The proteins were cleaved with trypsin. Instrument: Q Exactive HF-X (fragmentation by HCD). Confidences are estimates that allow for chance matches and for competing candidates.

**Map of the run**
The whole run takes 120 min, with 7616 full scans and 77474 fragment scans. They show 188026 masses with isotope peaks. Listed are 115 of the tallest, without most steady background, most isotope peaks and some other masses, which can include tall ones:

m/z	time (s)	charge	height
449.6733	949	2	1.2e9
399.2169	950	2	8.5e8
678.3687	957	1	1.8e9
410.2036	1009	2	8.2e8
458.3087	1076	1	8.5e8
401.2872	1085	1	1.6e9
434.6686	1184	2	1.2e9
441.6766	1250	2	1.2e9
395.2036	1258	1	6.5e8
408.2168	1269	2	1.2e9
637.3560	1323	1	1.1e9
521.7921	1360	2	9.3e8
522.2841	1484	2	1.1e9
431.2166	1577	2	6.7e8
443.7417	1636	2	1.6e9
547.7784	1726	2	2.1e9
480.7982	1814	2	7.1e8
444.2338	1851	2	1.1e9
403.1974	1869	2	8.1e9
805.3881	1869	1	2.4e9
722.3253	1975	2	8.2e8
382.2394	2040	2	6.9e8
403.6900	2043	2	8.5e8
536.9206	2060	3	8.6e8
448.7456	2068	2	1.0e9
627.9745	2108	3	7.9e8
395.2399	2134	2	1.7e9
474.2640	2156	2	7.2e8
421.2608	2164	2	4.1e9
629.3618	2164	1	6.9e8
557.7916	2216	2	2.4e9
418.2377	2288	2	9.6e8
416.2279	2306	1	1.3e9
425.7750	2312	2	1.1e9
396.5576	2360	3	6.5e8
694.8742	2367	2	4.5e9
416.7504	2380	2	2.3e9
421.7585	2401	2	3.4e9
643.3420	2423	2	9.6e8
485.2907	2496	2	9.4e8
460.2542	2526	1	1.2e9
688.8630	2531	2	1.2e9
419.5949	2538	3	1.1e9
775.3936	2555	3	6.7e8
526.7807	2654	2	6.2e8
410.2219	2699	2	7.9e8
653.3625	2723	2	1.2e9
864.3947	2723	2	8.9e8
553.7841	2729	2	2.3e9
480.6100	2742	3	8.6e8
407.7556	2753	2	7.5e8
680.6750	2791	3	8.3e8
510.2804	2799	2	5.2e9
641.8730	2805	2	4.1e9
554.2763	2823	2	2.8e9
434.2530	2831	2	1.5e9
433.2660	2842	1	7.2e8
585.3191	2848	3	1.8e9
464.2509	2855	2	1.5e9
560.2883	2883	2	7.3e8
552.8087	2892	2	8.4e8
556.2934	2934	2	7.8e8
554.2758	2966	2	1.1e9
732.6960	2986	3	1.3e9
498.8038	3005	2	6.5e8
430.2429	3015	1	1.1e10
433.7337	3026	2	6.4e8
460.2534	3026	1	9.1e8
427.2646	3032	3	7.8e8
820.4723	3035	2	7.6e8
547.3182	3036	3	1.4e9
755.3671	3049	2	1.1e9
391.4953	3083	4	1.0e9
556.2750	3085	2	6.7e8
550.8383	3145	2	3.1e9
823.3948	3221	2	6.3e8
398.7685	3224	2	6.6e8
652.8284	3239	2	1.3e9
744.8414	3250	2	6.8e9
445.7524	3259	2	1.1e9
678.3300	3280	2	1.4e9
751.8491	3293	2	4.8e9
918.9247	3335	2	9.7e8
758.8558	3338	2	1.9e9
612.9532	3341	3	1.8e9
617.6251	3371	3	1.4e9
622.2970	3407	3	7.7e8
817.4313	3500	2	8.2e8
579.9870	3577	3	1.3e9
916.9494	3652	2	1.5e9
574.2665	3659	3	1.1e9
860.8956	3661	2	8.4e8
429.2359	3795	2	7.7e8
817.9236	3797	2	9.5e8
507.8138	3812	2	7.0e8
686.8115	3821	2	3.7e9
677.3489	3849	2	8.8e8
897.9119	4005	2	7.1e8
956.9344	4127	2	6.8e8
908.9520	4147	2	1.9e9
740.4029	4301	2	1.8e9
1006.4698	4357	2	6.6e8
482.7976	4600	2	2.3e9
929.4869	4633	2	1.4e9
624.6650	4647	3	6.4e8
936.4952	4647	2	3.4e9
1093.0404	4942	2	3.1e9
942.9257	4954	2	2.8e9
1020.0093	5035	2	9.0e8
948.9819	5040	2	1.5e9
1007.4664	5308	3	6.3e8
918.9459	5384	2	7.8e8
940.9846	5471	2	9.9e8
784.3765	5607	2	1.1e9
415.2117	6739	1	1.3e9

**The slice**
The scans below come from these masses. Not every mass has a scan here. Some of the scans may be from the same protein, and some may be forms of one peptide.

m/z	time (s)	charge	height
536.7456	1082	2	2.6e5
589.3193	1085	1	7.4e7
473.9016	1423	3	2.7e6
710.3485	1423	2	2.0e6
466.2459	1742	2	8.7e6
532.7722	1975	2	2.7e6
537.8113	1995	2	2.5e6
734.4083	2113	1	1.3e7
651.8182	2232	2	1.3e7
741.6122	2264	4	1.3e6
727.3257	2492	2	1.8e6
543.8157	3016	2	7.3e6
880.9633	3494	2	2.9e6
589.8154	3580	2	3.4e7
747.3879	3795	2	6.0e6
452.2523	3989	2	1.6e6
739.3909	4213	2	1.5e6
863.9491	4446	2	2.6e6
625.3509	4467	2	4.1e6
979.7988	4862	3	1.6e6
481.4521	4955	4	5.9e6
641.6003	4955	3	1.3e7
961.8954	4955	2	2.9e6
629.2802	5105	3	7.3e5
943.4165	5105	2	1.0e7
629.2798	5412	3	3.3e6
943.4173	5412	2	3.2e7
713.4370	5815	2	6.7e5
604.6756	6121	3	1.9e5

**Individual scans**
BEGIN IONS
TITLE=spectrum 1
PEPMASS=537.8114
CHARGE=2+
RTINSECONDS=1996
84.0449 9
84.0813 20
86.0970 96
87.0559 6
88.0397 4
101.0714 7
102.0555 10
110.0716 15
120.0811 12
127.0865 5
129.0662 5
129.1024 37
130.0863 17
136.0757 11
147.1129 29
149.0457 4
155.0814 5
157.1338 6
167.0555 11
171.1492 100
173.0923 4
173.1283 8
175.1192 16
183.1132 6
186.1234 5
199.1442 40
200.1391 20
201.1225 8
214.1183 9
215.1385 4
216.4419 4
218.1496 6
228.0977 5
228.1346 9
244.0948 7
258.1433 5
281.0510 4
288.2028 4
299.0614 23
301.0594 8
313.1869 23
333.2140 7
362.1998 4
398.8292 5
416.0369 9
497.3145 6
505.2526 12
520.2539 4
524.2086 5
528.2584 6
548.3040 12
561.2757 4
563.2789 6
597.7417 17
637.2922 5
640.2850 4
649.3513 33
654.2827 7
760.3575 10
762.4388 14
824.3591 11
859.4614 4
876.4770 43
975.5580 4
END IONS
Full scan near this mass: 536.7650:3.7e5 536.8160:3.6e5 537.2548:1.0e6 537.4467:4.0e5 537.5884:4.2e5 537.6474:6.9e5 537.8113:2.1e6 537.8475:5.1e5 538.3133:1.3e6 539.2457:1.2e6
Proposed sequence: VVNITSQSVK
Chance of being right: 99%
Ion assignments: immonium Q-NH3 = 84.04, immonium K-NH3 = 84.08, immonium L/I = 86.10, immonium N = 87.06, immonium Q = 101.07, y1-H2O = 129.10, y1-NH3 = 130.09, y1 = 147.11, a2 = 171.15, int(VN-CO) = 186.12, b2 = 199.14, int(NI-CO) = 200.14, int(VN) = 214.12, int(IT) = 215.14, int(NI) = 228.13, b3 = 313.19, y3 = 333.21, y5 = 548.30, y6 = 649.35, y7 = 762.44, y8 = 876.48

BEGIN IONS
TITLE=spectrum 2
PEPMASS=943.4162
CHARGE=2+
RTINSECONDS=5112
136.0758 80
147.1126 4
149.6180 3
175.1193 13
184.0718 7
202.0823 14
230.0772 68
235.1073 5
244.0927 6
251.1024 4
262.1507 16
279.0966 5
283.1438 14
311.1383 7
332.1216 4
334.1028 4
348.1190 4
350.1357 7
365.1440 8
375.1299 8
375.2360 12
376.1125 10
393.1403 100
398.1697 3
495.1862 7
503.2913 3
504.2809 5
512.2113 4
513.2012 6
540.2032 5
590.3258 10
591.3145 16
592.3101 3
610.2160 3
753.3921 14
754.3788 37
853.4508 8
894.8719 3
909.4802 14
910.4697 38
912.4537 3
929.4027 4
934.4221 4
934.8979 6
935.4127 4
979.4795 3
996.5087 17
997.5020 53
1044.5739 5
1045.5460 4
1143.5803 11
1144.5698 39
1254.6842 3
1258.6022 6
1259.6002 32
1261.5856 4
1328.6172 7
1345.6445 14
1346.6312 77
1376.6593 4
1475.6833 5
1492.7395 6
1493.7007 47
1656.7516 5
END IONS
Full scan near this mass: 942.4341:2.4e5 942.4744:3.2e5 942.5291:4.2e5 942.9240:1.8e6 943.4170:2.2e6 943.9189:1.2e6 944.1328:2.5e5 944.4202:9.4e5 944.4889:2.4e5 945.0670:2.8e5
Proposed sequence: NDYFSDFSGVYSQ(deam)ISR
Chance of being right: 98%
Ion assignments: immonium Y = 136.08, y1 = 175.12, a2 = 202.08, b2 = 230.08, int(FS) = 235.11, int(YS) = 251.10, y2 = 262.15, int(YF-CO) = 283.14, int(YF) = 311.14, int(FSD) = 350.14, a3 = 365.14, b3-H2O = 375.13, y3 = 375.24, b3-NH3 = 376.11, b3 = 393.14, y4 = 504.28, int(DYFS) = 513.20, y5 = 591.31, b5-NH3 = 610.22, y6 = 754.38, y7 = 853.45, y8 = 910.47, precursor-H2O 2+ = 934.42, precursor-NH3 2+ = 934.90, y9-H2O = 979.48, y9 = 997.50, y10 = 1144.57, y11 = 1259.60, y12-H2O = 1328.62, y12 = 1346.63, y13-H2O = 1475.68, y13 = 1493.70, y14 = 1656.75

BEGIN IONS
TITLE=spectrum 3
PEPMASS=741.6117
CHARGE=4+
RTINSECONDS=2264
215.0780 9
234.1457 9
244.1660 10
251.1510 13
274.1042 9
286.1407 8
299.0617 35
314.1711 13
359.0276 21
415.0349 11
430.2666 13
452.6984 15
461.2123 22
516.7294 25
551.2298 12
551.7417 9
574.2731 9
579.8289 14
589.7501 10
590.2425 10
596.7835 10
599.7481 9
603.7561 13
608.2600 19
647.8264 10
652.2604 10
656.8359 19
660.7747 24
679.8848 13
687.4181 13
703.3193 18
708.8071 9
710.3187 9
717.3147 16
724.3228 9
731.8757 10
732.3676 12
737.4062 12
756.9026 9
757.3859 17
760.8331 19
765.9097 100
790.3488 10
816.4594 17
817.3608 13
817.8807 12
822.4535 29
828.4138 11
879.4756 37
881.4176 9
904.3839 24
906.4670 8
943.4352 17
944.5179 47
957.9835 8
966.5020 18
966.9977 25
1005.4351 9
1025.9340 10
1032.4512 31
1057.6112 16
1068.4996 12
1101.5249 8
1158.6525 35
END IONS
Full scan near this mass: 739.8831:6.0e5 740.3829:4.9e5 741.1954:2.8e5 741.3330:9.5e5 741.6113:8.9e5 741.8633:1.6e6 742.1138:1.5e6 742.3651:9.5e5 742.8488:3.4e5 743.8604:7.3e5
Proposed sequence: IHAHDESNQC(pam)NIGDTVTIQETRPVSK
Chance of being right: 90%
Ion assignments: y2 = 234.15, b2 = 251.15, int(GDT) = 274.10, int(IGD) = 286.14, y4 = 430.27, b8 2+ = 452.70, b9 2+ = 516.73, b5 = 574.27, y10 2+ = 579.83, b10 2+ = 603.76, b11-NH3 2+ = 652.26, b11 2+ = 660.77, y12 2+ = 679.88, y6 = 687.42, b6 = 703.32, b12-NH3 2+ = 708.81, b12 2+ = 717.31, y13 2+ = 737.41, y14-H2O 2+ = 756.90, y14 2+ = 765.91, b7 = 790.35, y7 = 816.46, y15 2+ = 822.45, y16 2+ = 879.48, y23 3+ = 881.42, b8 = 904.38, y8 = 944.52, y17-NH3 2+ = 957.98, y17 2+ = 966.50, y17 2+ isotope = 967.00, b9 = 1032.45, y9 = 1057.61, y10 = 1158.65

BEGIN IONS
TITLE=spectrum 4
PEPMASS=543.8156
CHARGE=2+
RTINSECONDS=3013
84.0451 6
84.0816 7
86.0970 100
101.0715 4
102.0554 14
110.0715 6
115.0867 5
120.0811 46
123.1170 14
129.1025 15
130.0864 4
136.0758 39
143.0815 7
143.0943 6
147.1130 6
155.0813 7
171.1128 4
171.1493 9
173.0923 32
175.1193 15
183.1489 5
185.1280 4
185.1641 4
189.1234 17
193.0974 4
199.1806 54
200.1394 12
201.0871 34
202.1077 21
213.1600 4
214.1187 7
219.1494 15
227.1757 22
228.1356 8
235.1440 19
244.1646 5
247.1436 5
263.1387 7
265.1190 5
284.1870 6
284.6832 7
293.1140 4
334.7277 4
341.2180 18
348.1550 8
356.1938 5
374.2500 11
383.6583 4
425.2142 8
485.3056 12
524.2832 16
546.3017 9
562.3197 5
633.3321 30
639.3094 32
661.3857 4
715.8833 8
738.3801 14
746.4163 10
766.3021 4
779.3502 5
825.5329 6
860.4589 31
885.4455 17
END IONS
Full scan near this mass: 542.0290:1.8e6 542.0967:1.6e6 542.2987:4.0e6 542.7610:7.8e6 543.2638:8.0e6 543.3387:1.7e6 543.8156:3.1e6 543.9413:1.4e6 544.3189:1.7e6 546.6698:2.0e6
Proposed sequence: IINISSINGR
Chance of being right: 98%
Ion assignments: immonium L/I = 86.10, y1 = 175.12, a2 = 199.18, b2 = 227.18, b3 = 341.22, y5 = 546.30, y6 = 633.33, y7 = 746.42, y8 = 860.46

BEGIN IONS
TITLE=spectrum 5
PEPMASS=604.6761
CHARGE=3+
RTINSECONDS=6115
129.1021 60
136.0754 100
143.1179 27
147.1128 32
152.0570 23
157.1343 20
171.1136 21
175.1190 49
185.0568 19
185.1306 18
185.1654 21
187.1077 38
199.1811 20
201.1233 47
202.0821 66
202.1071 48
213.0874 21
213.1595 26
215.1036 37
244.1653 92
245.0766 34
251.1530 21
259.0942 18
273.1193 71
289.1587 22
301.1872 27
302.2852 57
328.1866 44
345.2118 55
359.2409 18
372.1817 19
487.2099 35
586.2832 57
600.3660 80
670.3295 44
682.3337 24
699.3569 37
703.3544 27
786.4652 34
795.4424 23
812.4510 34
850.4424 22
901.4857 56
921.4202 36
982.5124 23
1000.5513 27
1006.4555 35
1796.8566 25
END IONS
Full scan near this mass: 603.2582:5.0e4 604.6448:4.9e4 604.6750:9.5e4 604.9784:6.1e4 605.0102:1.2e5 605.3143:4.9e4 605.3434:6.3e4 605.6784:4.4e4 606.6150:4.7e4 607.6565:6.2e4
Proposed sequence: SNAVDVIIVDSVAALTPK
Chance of being right: 99%
Ion assignments: y1-H2O = 129.10, int(AV-CO) = 143.12, y1 = 147.11, int(AV) = 171.11, b2-NH3 = 185.06, int(VI-CO) = 185.17, int(SV) = 187.11, b2 = 202.08, int(VI) = 213.16, y2 = 244.17, b3 = 273.12, y3-NH3 = 328.19, y3 = 345.21, b4 = 372.18, b5 = 487.21, b6 = 586.28, y6 = 600.37, b7-NH3 = 682.33, b7 = 699.36, y8 = 786.47, b8 = 812.45, y9 = 901.49, y10 = 1000.55

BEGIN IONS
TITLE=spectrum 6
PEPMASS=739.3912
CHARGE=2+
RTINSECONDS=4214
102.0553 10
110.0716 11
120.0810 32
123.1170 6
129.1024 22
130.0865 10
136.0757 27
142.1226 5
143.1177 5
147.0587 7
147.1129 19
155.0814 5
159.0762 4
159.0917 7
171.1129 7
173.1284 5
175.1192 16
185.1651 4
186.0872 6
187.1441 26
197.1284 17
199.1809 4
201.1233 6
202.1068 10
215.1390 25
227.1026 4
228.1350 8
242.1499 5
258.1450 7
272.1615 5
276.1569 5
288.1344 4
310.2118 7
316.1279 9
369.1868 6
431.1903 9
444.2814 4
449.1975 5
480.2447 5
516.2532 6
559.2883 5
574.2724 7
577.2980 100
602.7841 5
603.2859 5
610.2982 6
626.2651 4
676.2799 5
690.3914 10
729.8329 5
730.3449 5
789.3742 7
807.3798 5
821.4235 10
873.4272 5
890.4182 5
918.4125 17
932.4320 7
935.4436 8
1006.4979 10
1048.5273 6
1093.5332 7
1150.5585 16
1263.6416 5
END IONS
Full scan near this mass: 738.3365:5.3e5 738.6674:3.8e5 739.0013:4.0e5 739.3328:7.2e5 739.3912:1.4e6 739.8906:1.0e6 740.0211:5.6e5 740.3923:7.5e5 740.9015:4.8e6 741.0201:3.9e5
Proposed sequence: LTLGSGQMIPGFEK
Chance of being right: 99%
Ion assignments: immonium E = 102.06, immonium F = 120.08, y1-H2O = 129.10, y1-NH3 = 130.09, int(LG-CO) = 143.12, y1 = 147.11, int(PG) = 155.08, int(LG) = 171.11, int(GQ) = 186.09, a2 = 187.14, b2-H2O = 197.13, b2 = 215.14, y2-H2O = 258.15, int(TLG) = 272.16, y2 = 276.16, b3-H2O = 310.21, int(PGFE) = 431.19, y4 = 480.24, y5-H2O = 559.29, y5 = 577.30, y7 = 821.42, y9 = 1006.50, y10 = 1093.53, y11 = 1150.56, y12 = 1263.64

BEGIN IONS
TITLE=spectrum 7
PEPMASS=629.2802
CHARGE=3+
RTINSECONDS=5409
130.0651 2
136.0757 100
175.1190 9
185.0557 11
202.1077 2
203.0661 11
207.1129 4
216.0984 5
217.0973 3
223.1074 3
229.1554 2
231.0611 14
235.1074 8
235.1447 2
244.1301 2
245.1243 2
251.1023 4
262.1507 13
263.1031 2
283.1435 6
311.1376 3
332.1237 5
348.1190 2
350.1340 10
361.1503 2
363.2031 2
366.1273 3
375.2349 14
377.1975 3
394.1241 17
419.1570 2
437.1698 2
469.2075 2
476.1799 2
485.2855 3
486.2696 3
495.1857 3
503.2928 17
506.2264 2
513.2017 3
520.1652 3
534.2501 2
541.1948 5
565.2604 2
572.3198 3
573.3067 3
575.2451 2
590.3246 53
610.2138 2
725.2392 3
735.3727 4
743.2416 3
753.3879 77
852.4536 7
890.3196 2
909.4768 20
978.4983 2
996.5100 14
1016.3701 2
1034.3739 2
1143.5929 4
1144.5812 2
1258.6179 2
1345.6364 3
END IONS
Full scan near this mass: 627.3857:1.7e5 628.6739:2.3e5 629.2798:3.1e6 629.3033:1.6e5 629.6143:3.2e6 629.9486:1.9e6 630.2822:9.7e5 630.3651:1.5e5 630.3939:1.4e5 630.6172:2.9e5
The same neutral mass as scan 2, in a different charge state, but 5 min later. A modification may sit on another residue here, which would move the fragments between the two sites. The peaks in common include that scan's y1, y2 and y3.
Proposed sequence: N(deam)DYFSDFSGVYSQISR
Chance of being right: 99%
Ion assignments: immonium Y = 136.08, y1 = 175.12, a2 = 203.07, int(FS-CO) = 207.11, int(SQ) = 216.10, int(FS-H2O) = 217.10, int(YS-CO) = 223.11, b2 = 231.06, int(FS) = 235.11, int(SGV) = 244.13, y2-NH3 = 245.12, int(YS) = 251.10, y2 = 262.15, int(DF) = 263.10, int(YF-CO) = 283.14, int(YF) = 311.14, int(FSD-H2O) = 332.12, int(FSD) = 350.13, a3 = 366.13, y3 = 375.23, y6 2+ = 377.20, b3 = 394.12, int(SDFS) = 437.17, y4-H2O = 485.29, y4-NH3 = 486.27, y4 = 503.29, b4 = 541.19, y5-H2O = 572.32, y5 = 590.32, b5-H2O = 610.21, b6-H2O = 725.24, y6-H2O = 735.37, y6 = 753.39, y7 = 852.45, b7 = 890.32, y8 = 909.48, y9-H2O = 978.50, y9 = 996.51, b9-H2O = 1016.37, b9 = 1034.37, y12 = 1345.64

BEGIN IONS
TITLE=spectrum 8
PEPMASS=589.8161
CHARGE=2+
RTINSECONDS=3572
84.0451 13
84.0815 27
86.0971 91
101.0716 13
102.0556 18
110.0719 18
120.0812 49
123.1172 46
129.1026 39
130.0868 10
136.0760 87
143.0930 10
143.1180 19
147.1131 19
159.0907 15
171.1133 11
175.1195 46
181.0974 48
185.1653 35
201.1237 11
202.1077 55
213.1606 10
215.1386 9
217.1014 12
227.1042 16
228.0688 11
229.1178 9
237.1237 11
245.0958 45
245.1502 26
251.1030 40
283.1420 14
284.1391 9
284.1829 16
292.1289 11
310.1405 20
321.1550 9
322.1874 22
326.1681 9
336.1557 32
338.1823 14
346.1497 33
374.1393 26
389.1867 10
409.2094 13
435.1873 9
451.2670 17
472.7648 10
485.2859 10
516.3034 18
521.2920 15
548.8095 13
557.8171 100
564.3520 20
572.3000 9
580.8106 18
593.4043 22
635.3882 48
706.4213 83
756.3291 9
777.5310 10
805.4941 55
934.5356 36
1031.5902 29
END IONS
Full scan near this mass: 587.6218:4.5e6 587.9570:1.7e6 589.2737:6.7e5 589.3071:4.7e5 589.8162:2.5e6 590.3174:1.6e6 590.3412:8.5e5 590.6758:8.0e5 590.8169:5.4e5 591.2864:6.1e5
Proposed sequence: YDAPPIALYR
Chance of being right: 35%
Ion assignments: immonium L/I = 86.10, immonium Y = 136.08, y1 = 175.12, a2 = 251.10, y2-NH3 = 321.16, y2 = 338.18, y3 = 451.27, precursor-H2O 2+ = 580.81, y5 = 635.39

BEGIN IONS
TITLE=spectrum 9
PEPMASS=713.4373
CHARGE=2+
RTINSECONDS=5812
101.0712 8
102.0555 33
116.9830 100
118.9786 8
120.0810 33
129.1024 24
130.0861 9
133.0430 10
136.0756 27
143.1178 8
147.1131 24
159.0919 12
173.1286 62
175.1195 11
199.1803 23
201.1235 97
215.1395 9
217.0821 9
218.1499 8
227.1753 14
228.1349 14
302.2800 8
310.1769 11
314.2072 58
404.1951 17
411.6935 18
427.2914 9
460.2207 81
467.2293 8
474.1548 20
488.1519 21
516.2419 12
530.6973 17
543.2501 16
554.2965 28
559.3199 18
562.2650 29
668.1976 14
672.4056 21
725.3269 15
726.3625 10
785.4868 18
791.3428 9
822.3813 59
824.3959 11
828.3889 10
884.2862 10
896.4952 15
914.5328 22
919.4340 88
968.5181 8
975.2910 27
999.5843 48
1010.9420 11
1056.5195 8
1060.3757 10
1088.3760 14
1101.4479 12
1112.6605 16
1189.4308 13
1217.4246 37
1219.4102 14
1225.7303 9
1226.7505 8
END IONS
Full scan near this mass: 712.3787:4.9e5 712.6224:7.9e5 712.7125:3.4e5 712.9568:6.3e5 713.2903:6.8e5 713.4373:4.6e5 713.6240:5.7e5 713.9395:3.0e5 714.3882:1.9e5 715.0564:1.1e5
Proposed sequence: unidentified

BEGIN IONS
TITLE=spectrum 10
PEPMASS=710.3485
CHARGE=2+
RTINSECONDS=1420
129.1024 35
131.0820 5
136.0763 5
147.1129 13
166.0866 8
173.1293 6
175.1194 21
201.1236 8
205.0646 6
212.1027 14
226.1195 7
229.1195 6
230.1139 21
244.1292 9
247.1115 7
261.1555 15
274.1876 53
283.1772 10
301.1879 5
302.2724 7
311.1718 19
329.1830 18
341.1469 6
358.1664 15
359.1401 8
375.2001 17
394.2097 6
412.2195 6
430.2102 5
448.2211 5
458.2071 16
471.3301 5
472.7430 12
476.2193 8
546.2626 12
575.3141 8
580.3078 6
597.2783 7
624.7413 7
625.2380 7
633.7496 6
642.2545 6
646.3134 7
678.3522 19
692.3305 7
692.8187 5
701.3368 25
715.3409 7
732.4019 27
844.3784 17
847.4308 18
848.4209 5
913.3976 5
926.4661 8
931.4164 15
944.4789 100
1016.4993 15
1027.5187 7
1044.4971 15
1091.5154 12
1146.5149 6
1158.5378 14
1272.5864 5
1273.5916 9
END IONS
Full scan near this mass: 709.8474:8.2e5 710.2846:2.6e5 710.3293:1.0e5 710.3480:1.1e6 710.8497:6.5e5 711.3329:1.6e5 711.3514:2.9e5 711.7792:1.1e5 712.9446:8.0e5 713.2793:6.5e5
Proposed sequence: GATVM(ox)PN(deam)GTGKDVR
Chance of being right: 98%
Ion assignments: int(TV-CO) = 173.13, y1 = 175.12, int(TV) = 201.12, b3-H2O = 212.10, b3 = 230.11, int(KD) = 244.13, int(VM(ox)) = 247.11, y2 = 274.19, a4 = 301.19, b4-H2O = 311.17, b4 = 329.18, b5-CH4SO = 412.22, a5 = 448.22, b5-H2O = 458.21, y9 2+ = 472.74, b5 = 476.22, y10 2+ = 546.26, y12 2+ = 646.31, precursor-CH4SO 2+ = 678.35, precursor-H2O 2+ = 701.34, y7 = 732.40, y8 = 847.43, y9-H2O = 926.47, y9 = 944.48, y10-CH4SO = 1027.52, y10 = 1091.52, b12 = 1146.51

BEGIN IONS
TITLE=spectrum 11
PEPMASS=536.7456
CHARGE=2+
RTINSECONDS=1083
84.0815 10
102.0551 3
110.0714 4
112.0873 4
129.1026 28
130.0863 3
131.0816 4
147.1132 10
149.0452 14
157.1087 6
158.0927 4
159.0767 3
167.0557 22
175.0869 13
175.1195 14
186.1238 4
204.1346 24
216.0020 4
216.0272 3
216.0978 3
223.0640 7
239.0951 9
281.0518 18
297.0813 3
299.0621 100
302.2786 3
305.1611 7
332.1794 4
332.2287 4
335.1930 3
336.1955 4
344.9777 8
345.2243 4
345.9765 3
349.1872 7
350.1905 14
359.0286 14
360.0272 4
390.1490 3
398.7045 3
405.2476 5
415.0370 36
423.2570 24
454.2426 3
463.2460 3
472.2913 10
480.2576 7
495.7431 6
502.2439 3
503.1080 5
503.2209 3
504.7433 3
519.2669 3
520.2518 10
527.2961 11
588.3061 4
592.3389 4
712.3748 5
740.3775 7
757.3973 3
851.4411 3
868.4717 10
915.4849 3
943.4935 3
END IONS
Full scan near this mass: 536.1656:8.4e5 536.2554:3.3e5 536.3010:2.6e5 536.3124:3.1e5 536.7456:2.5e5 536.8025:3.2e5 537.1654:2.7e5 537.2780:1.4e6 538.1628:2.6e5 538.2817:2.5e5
Proposed sequence: EM(ox)AHQDIGR
Chance of being right: 35%
Ion assignments: a1 = 102.06, immonium H = 110.07, immonium R-NH3 = 112.09, y1-H2O = 157.11, y1-NH3 = 158.09, y1 = 175.12, y3 = 345.22, y7 2+ = 398.70, precursor-CH4SO 2+ = 504.74, y5 = 588.31
Looks chimeric with: RPPEPYKGK [z=2] - y1 = 147.11, y2 = 204.13, y3 = 332.23, b4 = 480.26, b6 = 740.38, b7 = 868.47

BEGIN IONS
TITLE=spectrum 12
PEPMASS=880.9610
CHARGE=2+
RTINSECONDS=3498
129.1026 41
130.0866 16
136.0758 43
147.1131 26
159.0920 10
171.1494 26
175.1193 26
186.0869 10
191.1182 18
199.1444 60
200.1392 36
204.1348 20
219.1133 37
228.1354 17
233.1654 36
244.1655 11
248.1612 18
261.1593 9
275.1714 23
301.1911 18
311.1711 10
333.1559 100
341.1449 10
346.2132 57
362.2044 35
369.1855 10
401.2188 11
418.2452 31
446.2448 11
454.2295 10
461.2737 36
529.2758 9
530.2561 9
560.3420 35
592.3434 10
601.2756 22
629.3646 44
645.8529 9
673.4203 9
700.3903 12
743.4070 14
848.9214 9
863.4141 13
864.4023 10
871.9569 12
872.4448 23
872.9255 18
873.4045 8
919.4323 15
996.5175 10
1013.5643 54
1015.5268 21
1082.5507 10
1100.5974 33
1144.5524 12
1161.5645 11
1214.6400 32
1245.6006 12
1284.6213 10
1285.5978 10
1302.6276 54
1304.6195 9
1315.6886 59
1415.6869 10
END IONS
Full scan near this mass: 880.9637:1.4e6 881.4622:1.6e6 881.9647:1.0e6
Proposed sequence: FANITNSPNEIVVNTK
Chance of being right: 99%
Ion assignments: y1-H2O = 129.10, y1-NH3 = 130.09, y1 = 147.11, int(VV-CO) = 171.15, int(AN) = 186.09, a2 = 191.12, int(VV) = 199.14, int(NI-CO) = 200.14, b2 = 219.11, int(NI) = 228.14, y2 = 248.16, b3 = 333.16, int(PNE) = 341.14, y3 = 362.20, a4 = 418.25, b4 = 446.24, int(PNEI) = 454.23, y4 = 461.27, b5-H2O = 529.28, y5 = 560.34, y6 = 673.42, precursor-H2O 2+ = 871.96, precursor-NH3 2+ = 872.44, y9 = 1013.56, y10 = 1100.60, y11 = 1214.64, y12 = 1315.69

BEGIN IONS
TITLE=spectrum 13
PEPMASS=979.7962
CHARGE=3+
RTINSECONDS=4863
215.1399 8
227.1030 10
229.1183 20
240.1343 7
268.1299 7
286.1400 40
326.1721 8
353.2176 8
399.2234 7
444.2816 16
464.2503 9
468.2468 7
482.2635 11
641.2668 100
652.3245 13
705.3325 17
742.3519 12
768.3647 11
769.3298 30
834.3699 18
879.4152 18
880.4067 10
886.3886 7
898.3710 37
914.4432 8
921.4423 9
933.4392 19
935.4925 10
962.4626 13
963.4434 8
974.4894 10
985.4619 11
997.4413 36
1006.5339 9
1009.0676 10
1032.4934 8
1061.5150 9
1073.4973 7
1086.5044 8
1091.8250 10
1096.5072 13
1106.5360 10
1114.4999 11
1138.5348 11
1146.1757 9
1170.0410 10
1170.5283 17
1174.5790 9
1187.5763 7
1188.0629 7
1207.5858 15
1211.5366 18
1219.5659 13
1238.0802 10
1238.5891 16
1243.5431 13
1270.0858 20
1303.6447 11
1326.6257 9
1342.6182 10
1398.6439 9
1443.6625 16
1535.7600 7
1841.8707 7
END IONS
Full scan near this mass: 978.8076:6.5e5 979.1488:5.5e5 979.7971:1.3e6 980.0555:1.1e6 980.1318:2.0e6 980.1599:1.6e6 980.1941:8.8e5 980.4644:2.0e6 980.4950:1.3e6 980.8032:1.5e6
Proposed sequence: EGVITVEEGRGLEDELDVVEGM(ox)QFDR
Chance of being right: 90%
Ion assignments: b3-H2O = 268.13, b3 = 286.14, b4 = 399.22, b5-H2O = 482.26, y6-CH4SO = 705.33, y6 = 769.33, y7-CH4SO = 834.37, y7 = 898.37, b9 = 914.44, b17 2+ = 921.44, y8-CH4SO = 933.44, b18-NH3 2+ = 962.46, y8 = 997.44, y9 = 1096.51, y10 = 1211.54, y21 2+ = 1219.57, y22-CH4SO 2+ = 1238.08, y22-CH4SO 2+ isotope = 1238.59, y22 2+ = 1270.09, y23 2+ = 1326.63, b17 = 1841.87
Looks chimeric with: RPAQFADQFLEVSQLTQVHSFEGFR [z=3] - y6 = 742.35, y7 = 879.42, b9 = 1061.52, y9 = 1106.54, y10 = 1207.59, b11 = 1303.64, y13 = 1535.76

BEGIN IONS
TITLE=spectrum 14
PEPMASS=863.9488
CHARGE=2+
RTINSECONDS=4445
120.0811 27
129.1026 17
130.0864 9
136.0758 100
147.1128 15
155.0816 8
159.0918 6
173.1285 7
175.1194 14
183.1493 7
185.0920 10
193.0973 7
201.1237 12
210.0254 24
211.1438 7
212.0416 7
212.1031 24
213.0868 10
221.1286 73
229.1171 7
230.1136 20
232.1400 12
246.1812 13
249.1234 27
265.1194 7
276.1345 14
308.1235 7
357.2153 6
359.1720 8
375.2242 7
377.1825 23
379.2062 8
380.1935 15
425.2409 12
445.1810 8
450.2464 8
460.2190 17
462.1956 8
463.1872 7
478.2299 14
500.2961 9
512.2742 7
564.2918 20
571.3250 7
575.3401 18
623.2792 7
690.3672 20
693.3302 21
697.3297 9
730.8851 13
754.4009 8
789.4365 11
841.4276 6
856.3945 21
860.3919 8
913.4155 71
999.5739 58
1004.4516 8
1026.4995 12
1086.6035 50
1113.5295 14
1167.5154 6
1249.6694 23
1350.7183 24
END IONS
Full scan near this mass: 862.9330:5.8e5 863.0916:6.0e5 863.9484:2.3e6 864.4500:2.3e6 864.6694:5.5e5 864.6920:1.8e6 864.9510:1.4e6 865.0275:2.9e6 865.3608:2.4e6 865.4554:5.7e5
Proposed sequence: TFQTYSPLVDSIEVK
Chance of being right: 99%
Ion assignments: immonium F = 120.08, y1-H2O = 129.10, y1-NH3 = 130.09, immonium Y = 136.08, y1 = 147.11, int(SI-CO) = 173.13, int(PL-CO) = 183.15, int(SP) = 185.09, int(SI) = 201.12, int(PL) = 211.14, int(QT-H2O) = 212.10, a2 = 221.13, int(EV) = 229.12, int(QT) = 230.11, y2 = 246.18, b2 = 249.12, int(TY) = 265.12, int(FQ) = 276.13, y3-H2O = 357.22, b3-H2O = 359.17, y3 = 375.22, b3 = 377.18, int(PLVD) = 425.24, b4-H2O = 460.22, b4 = 478.23, int(PLVDS) = 512.27, y5 = 575.34, b5-H2O = 623.28, y6 = 690.37, y13-H2O 2+ = 730.89, y7 = 789.44, y9 = 999.57, y10 = 1086.60, y11 = 1249.67, y12 = 1350.72

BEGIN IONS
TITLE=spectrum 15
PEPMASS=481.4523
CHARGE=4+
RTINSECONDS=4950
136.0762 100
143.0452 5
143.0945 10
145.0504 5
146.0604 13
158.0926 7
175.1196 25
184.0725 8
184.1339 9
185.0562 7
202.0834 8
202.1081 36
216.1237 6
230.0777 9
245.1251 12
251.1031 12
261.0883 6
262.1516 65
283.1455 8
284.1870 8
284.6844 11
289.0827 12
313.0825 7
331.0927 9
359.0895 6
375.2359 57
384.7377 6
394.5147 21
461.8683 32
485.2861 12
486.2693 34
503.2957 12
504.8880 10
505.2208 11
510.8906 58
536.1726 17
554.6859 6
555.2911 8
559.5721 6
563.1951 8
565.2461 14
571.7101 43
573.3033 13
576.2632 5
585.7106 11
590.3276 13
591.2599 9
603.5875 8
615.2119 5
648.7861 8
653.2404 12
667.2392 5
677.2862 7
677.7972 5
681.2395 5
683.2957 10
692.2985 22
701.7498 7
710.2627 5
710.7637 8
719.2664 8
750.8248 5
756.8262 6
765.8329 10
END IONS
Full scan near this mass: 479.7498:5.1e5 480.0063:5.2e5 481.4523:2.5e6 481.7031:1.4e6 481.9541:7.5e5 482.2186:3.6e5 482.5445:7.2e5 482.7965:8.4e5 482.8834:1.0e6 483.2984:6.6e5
Compared with scan 7, this peptide measures about 36.96 Da heavier. Shared peaks include scan 7's y1, y2, y3, y4 and y5.
Proposed sequence: NDYFSDFSGVYSQISR + a calcium ion in place of two protons (+37.947 Da) (site open)
Chance of being right: 90%
Ion assignments: immonium Y = 136.08, y1-NH3 = 158.09, y1 = 175.12, a2 = 202.08, b2 = 230.08, y2-NH3 = 245.13, int(YS) = 251.10, y2 = 262.15, y3 = 375.24, y4-H2O = 485.29, y4-NH3 = 486.27, y4 = 503.30, y5-NH3 = 573.30, y5 = 590.33, y11 2+ = 648.79, y12-H2O 2+ = 683.30, y12 2+ = 692.30, y13-H2O 2+ = 756.83, y13 2+ = 765.83

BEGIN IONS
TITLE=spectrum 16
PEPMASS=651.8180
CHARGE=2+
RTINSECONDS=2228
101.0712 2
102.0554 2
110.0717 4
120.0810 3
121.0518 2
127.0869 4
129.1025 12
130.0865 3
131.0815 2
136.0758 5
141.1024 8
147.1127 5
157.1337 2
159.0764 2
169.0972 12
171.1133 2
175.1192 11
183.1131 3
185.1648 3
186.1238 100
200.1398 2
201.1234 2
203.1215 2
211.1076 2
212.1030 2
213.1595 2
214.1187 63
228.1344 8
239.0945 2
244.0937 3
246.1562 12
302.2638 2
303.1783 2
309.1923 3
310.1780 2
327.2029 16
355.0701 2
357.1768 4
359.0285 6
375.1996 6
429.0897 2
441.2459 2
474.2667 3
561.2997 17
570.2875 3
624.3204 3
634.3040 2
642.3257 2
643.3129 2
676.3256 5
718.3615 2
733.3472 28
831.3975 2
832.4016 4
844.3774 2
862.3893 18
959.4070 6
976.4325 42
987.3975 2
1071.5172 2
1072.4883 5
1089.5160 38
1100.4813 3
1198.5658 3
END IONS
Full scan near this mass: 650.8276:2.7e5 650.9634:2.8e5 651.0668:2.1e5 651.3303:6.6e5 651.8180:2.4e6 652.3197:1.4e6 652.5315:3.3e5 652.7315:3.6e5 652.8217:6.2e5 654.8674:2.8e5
Proposed sequence: NVLNEGDSVEAR
Chance of being right: 99%
Ion assignments: immonium E = 102.06, y1 = 175.12, int(VL-CO) = 185.16, a2 = 186.12, int(LN-CO) = 200.14, int(VL) = 213.16, b2 = 214.12, int(LN) = 228.13, int(NE) = 244.09, y2 = 246.16, b3-H2O = 309.19, b3-NH3 = 310.18, b3 = 327.20, int(LNE) = 357.18, y3 = 375.20, b4 = 441.25, y4 = 474.27, y5 = 561.30, b5 = 570.29, y6 = 676.33, y7 = 733.35, y8-H2O = 844.38, y8 = 862.39, y9-NH3 = 959.41, y9 = 976.43, y10-NH3 = 1072.49, y10 = 1089.52

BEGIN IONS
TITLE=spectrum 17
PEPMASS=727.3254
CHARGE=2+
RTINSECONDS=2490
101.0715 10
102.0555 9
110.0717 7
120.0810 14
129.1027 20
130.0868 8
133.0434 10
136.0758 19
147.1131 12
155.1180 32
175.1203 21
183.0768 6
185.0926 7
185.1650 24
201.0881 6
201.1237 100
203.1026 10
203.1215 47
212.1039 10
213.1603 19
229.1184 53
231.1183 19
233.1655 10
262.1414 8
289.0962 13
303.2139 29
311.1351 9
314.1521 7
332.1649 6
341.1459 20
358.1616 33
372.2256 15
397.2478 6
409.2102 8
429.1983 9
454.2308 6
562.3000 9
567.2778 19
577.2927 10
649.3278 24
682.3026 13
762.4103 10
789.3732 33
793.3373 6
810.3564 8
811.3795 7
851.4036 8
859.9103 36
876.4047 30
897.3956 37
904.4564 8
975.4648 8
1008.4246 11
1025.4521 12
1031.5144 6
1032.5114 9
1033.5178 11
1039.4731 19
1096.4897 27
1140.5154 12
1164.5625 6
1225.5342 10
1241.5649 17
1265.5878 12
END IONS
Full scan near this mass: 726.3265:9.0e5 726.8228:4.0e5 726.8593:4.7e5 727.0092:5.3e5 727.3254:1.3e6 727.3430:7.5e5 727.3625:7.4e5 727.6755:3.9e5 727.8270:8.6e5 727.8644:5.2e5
Proposed sequence: DLEAQSQDGTFDK
Chance of being right: 99%
Ion assignments: immonium Q = 101.07, immonium E = 102.06, immonium F = 120.08, y1-H2O = 129.10, y1-NH3 = 130.09, y1 = 147.11, a2 = 201.12, b2 = 229.12, y2 = 262.14, b3 = 358.16, y3 = 409.21, b4 = 429.20, y5 = 567.28, y6 = 682.30, y7-NH3 = 793.34, y7 = 810.36, y8 = 897.40, y9-NH3 = 1008.42, y9 = 1025.45, y10 = 1096.49, y11 = 1225.53

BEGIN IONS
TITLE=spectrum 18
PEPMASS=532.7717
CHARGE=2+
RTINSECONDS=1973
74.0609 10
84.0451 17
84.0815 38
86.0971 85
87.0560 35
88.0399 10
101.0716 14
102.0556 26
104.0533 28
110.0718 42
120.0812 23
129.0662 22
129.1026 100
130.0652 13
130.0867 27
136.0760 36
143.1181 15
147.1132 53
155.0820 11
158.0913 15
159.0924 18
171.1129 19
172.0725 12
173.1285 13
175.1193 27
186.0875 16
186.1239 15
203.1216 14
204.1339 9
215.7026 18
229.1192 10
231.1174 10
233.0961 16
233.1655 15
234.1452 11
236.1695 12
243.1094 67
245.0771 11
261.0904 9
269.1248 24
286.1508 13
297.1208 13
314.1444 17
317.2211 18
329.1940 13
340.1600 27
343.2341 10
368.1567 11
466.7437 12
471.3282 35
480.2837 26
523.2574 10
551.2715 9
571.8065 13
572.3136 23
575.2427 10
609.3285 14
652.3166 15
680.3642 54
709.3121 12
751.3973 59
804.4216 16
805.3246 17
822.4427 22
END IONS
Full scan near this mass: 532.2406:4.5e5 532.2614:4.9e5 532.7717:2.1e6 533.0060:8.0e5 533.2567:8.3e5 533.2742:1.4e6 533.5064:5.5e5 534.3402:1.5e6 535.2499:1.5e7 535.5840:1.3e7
Proposed sequence: AGNAAAEYGLK
Chance of being right: 99%
Ion assignments: immonium E-H2O = 84.05, immonium K-NH3 = 84.08, immonium L/I = 86.10, immonium N = 87.06, a2 = 101.07, immonium E = 102.06, b2 = 129.07, y1-H2O = 129.10, y1-NH3 = 130.09, immonium Y = 136.08, y1 = 147.11, b3 = 243.11, a4 = 286.15, b4-NH3 = 297.12, b4 = 314.14, y3 = 317.22, b5-NH3 = 368.16, y4 = 480.28, y5 = 609.33, y6 = 680.36, y7 = 751.40, y8-H2O = 804.42, y8 = 822.44

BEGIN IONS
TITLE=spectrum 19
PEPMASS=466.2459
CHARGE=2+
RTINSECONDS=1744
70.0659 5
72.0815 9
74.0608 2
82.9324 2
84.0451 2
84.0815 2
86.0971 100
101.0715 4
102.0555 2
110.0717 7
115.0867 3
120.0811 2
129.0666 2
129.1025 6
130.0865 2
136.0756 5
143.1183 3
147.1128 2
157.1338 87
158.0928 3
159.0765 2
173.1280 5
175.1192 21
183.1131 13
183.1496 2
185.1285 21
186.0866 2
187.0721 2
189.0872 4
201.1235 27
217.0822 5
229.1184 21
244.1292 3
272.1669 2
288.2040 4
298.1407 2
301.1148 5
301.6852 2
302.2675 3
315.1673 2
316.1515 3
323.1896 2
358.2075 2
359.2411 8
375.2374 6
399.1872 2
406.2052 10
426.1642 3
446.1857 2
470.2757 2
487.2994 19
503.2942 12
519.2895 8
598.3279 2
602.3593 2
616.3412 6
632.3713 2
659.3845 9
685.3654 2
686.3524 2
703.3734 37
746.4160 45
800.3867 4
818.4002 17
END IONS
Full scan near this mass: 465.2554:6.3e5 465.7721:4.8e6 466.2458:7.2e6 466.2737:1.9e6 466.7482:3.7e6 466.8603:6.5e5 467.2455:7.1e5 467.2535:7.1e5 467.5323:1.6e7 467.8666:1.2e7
Proposed sequence: LDSEQALR
Chance of being right: 99%
Ion assignments: immonium E-H2O = 84.05, immonium L/I = 86.10, immonium Q = 101.07, immonium E = 102.06, int(AL-CO) = 157.13, y1-NH3 = 158.09, y1 = 175.12, int(AL) = 185.13, int(SE-CO) = 189.09, a2 = 201.12, int(SE) = 217.08, b2 = 229.12, y2 = 288.20, b3-H2O = 298.14, b3 = 316.15, y3 = 359.24, y4-NH3 = 470.28, y4 = 487.30, y5-H2O = 598.33, y5 = 616.34, y6-H2O = 685.37, y6-NH3 = 686.35, y6 = 703.37, y7-H2O = 800.39, y7 = 818.40

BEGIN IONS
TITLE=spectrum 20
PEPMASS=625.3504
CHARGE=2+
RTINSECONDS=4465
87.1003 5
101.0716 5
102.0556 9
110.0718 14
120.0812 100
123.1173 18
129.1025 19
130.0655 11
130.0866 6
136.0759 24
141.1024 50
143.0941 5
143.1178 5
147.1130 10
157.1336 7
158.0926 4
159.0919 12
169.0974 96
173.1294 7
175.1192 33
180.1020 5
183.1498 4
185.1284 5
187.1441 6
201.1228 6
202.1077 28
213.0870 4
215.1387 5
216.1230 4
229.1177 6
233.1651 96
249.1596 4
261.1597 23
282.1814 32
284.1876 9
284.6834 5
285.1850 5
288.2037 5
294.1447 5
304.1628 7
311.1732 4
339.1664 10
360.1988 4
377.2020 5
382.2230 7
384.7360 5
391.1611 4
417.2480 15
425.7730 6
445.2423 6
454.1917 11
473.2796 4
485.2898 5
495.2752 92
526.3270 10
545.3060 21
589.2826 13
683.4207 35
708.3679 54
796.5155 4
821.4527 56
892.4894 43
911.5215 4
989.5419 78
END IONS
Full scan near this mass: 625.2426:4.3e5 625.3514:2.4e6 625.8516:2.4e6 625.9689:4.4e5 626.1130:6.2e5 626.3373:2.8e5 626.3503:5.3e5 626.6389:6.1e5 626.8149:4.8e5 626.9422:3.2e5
Proposed sequence: LFPALYQLER
Chance of being right: 99%
Ion assignments: immonium Q = 101.07, immonium E = 102.06, immonium F = 120.08, immonium Y = 136.08, int(PA-CO) = 141.10, int(AL-CO) = 157.13, y1-NH3 = 158.09, int(PA) = 169.10, y1 = 175.12, int(AL) = 185.13, a2 = 233.17, b2 = 261.16, int(PAL) = 282.18, y2 = 304.16, y3 = 417.25, int(PALY) = 445.24, y8 2+ = 495.28, y4 = 545.31, y5 = 708.37, y6 = 821.45, y7 = 892.49, y8 = 989.54

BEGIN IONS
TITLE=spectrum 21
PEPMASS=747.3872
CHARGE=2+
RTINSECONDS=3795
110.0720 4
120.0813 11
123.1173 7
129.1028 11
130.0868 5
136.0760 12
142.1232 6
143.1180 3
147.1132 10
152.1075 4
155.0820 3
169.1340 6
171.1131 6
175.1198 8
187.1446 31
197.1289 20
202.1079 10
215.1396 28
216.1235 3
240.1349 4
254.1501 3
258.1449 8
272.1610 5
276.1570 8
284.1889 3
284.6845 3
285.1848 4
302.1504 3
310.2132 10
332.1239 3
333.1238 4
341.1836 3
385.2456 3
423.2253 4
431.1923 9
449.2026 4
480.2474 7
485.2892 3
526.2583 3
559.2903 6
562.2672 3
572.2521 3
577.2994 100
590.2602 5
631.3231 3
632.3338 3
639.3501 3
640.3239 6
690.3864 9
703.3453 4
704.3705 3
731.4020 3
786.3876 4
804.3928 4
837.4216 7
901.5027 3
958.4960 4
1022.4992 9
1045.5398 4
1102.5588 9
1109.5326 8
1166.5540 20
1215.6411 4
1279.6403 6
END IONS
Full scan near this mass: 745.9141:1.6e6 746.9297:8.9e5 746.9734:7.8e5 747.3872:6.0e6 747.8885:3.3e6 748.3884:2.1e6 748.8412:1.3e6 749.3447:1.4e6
Relative to scan 6, the neutral mass is about 15.99 Da heavier. Recurring here: that scan's b2, y1, y2, y4 and y5. Shifted by that mass: that scan's y7 to 837.42, y9 to 1022.50, y10 to 1109.53, y11 to 1166.55, y12 to 1279.64.
Proposed sequence: LTLGSGQM(ox)IPGFEK
Chance of being right: 99%
Ion assignments: immonium F = 120.08, y1-H2O = 129.10, y1-NH3 = 130.09, int(LG-CO) = 143.12, y1 = 147.11, int(PG) = 155.08, int(LG) = 171.11, a2 = 187.14, b2-H2O = 197.13, b2 = 215.14, int(TLG-H2O) = 254.15, y2-H2O = 258.14, int(TLG) = 272.16, y2 = 276.16, int(PGF) = 302.15, b3-H2O = 310.21, int(GQM(ox)) = 333.12, b4 = 385.25, y3 = 423.23, int(PGFE) = 431.19, y4 = 480.25, y5-H2O = 559.29, y5 = 577.30, y12-H2O 2+ = 631.32, b7-H2O = 639.35, y12 2+ = 640.32, y6 = 690.39, b8-H2O = 786.39, b8 = 804.39, y7 = 837.42, y9-CH4SO = 958.50, y9 = 1022.50, y10-CH4SO = 1045.54, y11-CH4SO = 1102.56, y10 = 1109.53, y11 = 1166.55, y12-CH4SO = 1215.64, y12 = 1279.64

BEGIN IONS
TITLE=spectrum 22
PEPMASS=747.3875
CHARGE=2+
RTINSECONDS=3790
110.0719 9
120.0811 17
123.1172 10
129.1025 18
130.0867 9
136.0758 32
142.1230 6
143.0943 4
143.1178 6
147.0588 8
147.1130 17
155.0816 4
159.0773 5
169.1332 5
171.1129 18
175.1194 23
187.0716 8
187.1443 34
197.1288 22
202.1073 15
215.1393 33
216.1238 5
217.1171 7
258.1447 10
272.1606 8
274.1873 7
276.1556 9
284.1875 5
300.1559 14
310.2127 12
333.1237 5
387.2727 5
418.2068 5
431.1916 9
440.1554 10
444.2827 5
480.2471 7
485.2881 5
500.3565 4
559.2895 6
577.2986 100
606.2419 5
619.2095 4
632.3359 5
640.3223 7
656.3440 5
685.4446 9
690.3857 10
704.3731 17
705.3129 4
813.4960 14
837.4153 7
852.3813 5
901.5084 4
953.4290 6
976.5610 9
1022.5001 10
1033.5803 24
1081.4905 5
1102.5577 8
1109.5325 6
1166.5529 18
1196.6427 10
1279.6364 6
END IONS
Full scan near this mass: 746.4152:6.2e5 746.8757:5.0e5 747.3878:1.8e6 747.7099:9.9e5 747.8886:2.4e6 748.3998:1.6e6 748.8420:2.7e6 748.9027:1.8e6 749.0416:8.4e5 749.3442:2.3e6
Same precursor as scan 21 and at about the same time. The peaks in common include scan 21's y5, y6, y7, y9, y10, y11, y12 and y12 2+.
Proposed sequence: LTLGSGQM(ox)IPGFEK
Chance of being right: 99%
Ion assignments: immonium F = 120.08, y1-H2O = 129.10, y1-NH3 = 130.09, int(LG-CO) = 143.12, y1 = 147.11, int(PG) = 155.08, int(LG) = 171.11, a2 = 187.14, b2-H2O = 197.13, b2 = 215.14, y2-H2O = 258.14, int(TLG) = 272.16, y2 = 276.16, b3-H2O = 310.21, int(GQM(ox)) = 333.12, int(PGFE) = 431.19, y4 = 480.25, y5-H2O = 559.29, y5 = 577.30, y12 2+ = 640.32, y6 = 690.39, y7 = 837.42, y9 = 1022.50, y11-CH4SO = 1102.56, y10 = 1109.53, y11 = 1166.55, y12 = 1279.64

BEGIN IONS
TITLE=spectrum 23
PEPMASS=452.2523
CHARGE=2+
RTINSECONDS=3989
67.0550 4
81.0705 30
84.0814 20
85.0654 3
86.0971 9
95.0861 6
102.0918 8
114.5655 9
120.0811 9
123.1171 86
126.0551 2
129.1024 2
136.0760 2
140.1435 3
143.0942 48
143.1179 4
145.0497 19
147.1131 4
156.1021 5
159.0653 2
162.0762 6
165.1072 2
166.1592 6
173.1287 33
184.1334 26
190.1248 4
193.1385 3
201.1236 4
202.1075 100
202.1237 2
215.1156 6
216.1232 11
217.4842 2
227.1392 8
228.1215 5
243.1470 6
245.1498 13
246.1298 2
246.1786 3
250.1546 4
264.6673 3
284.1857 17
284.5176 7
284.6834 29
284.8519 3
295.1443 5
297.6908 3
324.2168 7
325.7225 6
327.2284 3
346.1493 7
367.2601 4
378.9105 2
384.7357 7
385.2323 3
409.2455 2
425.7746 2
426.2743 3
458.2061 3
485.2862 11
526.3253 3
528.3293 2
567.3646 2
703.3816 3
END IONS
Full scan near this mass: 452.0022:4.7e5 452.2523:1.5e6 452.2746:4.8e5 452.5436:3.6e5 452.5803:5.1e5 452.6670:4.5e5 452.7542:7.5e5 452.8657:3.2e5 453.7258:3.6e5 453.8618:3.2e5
Proposed sequence: SLFFYVK
Chance of being right: 90%
Ion assignments: immonium K-NH3 = 84.08, immonium L/I = 86.10, immonium F = 120.08, y1-H2O = 129.10, immonium Y = 136.08, y1 = 147.11, a2 = 173.13, b2 = 201.12, y2 = 246.18, y3 = 409.25, y5 = 703.38

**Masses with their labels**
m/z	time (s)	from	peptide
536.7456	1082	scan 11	EM(ox)AHQDIGR (only a guess)
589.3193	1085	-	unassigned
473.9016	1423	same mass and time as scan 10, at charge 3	GATVM(ox)PN(deam)GTGKDVR
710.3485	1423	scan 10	GATVM(ox)PN(deam)GTGKDVR
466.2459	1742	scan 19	LDSEQALR
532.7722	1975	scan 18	AGNAAAEYGLK
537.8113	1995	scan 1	VVNITSQSVK
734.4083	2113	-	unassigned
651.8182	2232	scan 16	NVLNEGDSVEAR
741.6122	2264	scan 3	IHAHDESNQC(pam)NIGDTVTIQETRPVSK
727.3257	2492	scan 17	DLEAQSQDGTFDK
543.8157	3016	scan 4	IINISSINGR
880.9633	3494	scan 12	FANITNSPNEIVVNTK
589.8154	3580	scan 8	YDAPPIALYR (only a guess)
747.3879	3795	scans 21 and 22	LTLGSGQM(ox)IPGFEK
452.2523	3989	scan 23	SLFFYVK
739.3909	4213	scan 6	LTLGSGQMIPGFEK
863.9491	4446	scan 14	TFQTYSPLVDSIEVK
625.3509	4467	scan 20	LFPALYQLER
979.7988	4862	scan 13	EGVITVEEGRGLEDELDVVEGM(ox)QFDR
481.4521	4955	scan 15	NDYFSDFSGVYSQISR, carrying a calcium ion in place of two protons (+37.947 Da) at an undetermined site
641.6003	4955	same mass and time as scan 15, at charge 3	NDYFSDFSGVYSQISR, carrying a calcium ion in place of two protons (+37.947 Da) at an undetermined site
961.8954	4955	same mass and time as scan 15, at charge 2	NDYFSDFSGVYSQISR plus a calcium ion in place of two protons (+37.947 Da), site not determined
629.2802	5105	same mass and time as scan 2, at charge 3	NDYFSDFSGVYSQ(deam)ISR
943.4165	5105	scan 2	NDYFSDFSGVYSQ(deam)ISR
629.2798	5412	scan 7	N(deam)DYFSDFSGVYSQISR
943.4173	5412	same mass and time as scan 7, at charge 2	N(deam)DYFSDFSGVYSQISR
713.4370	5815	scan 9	unassigned
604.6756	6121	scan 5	SNAVDVIIVDSVAALTPK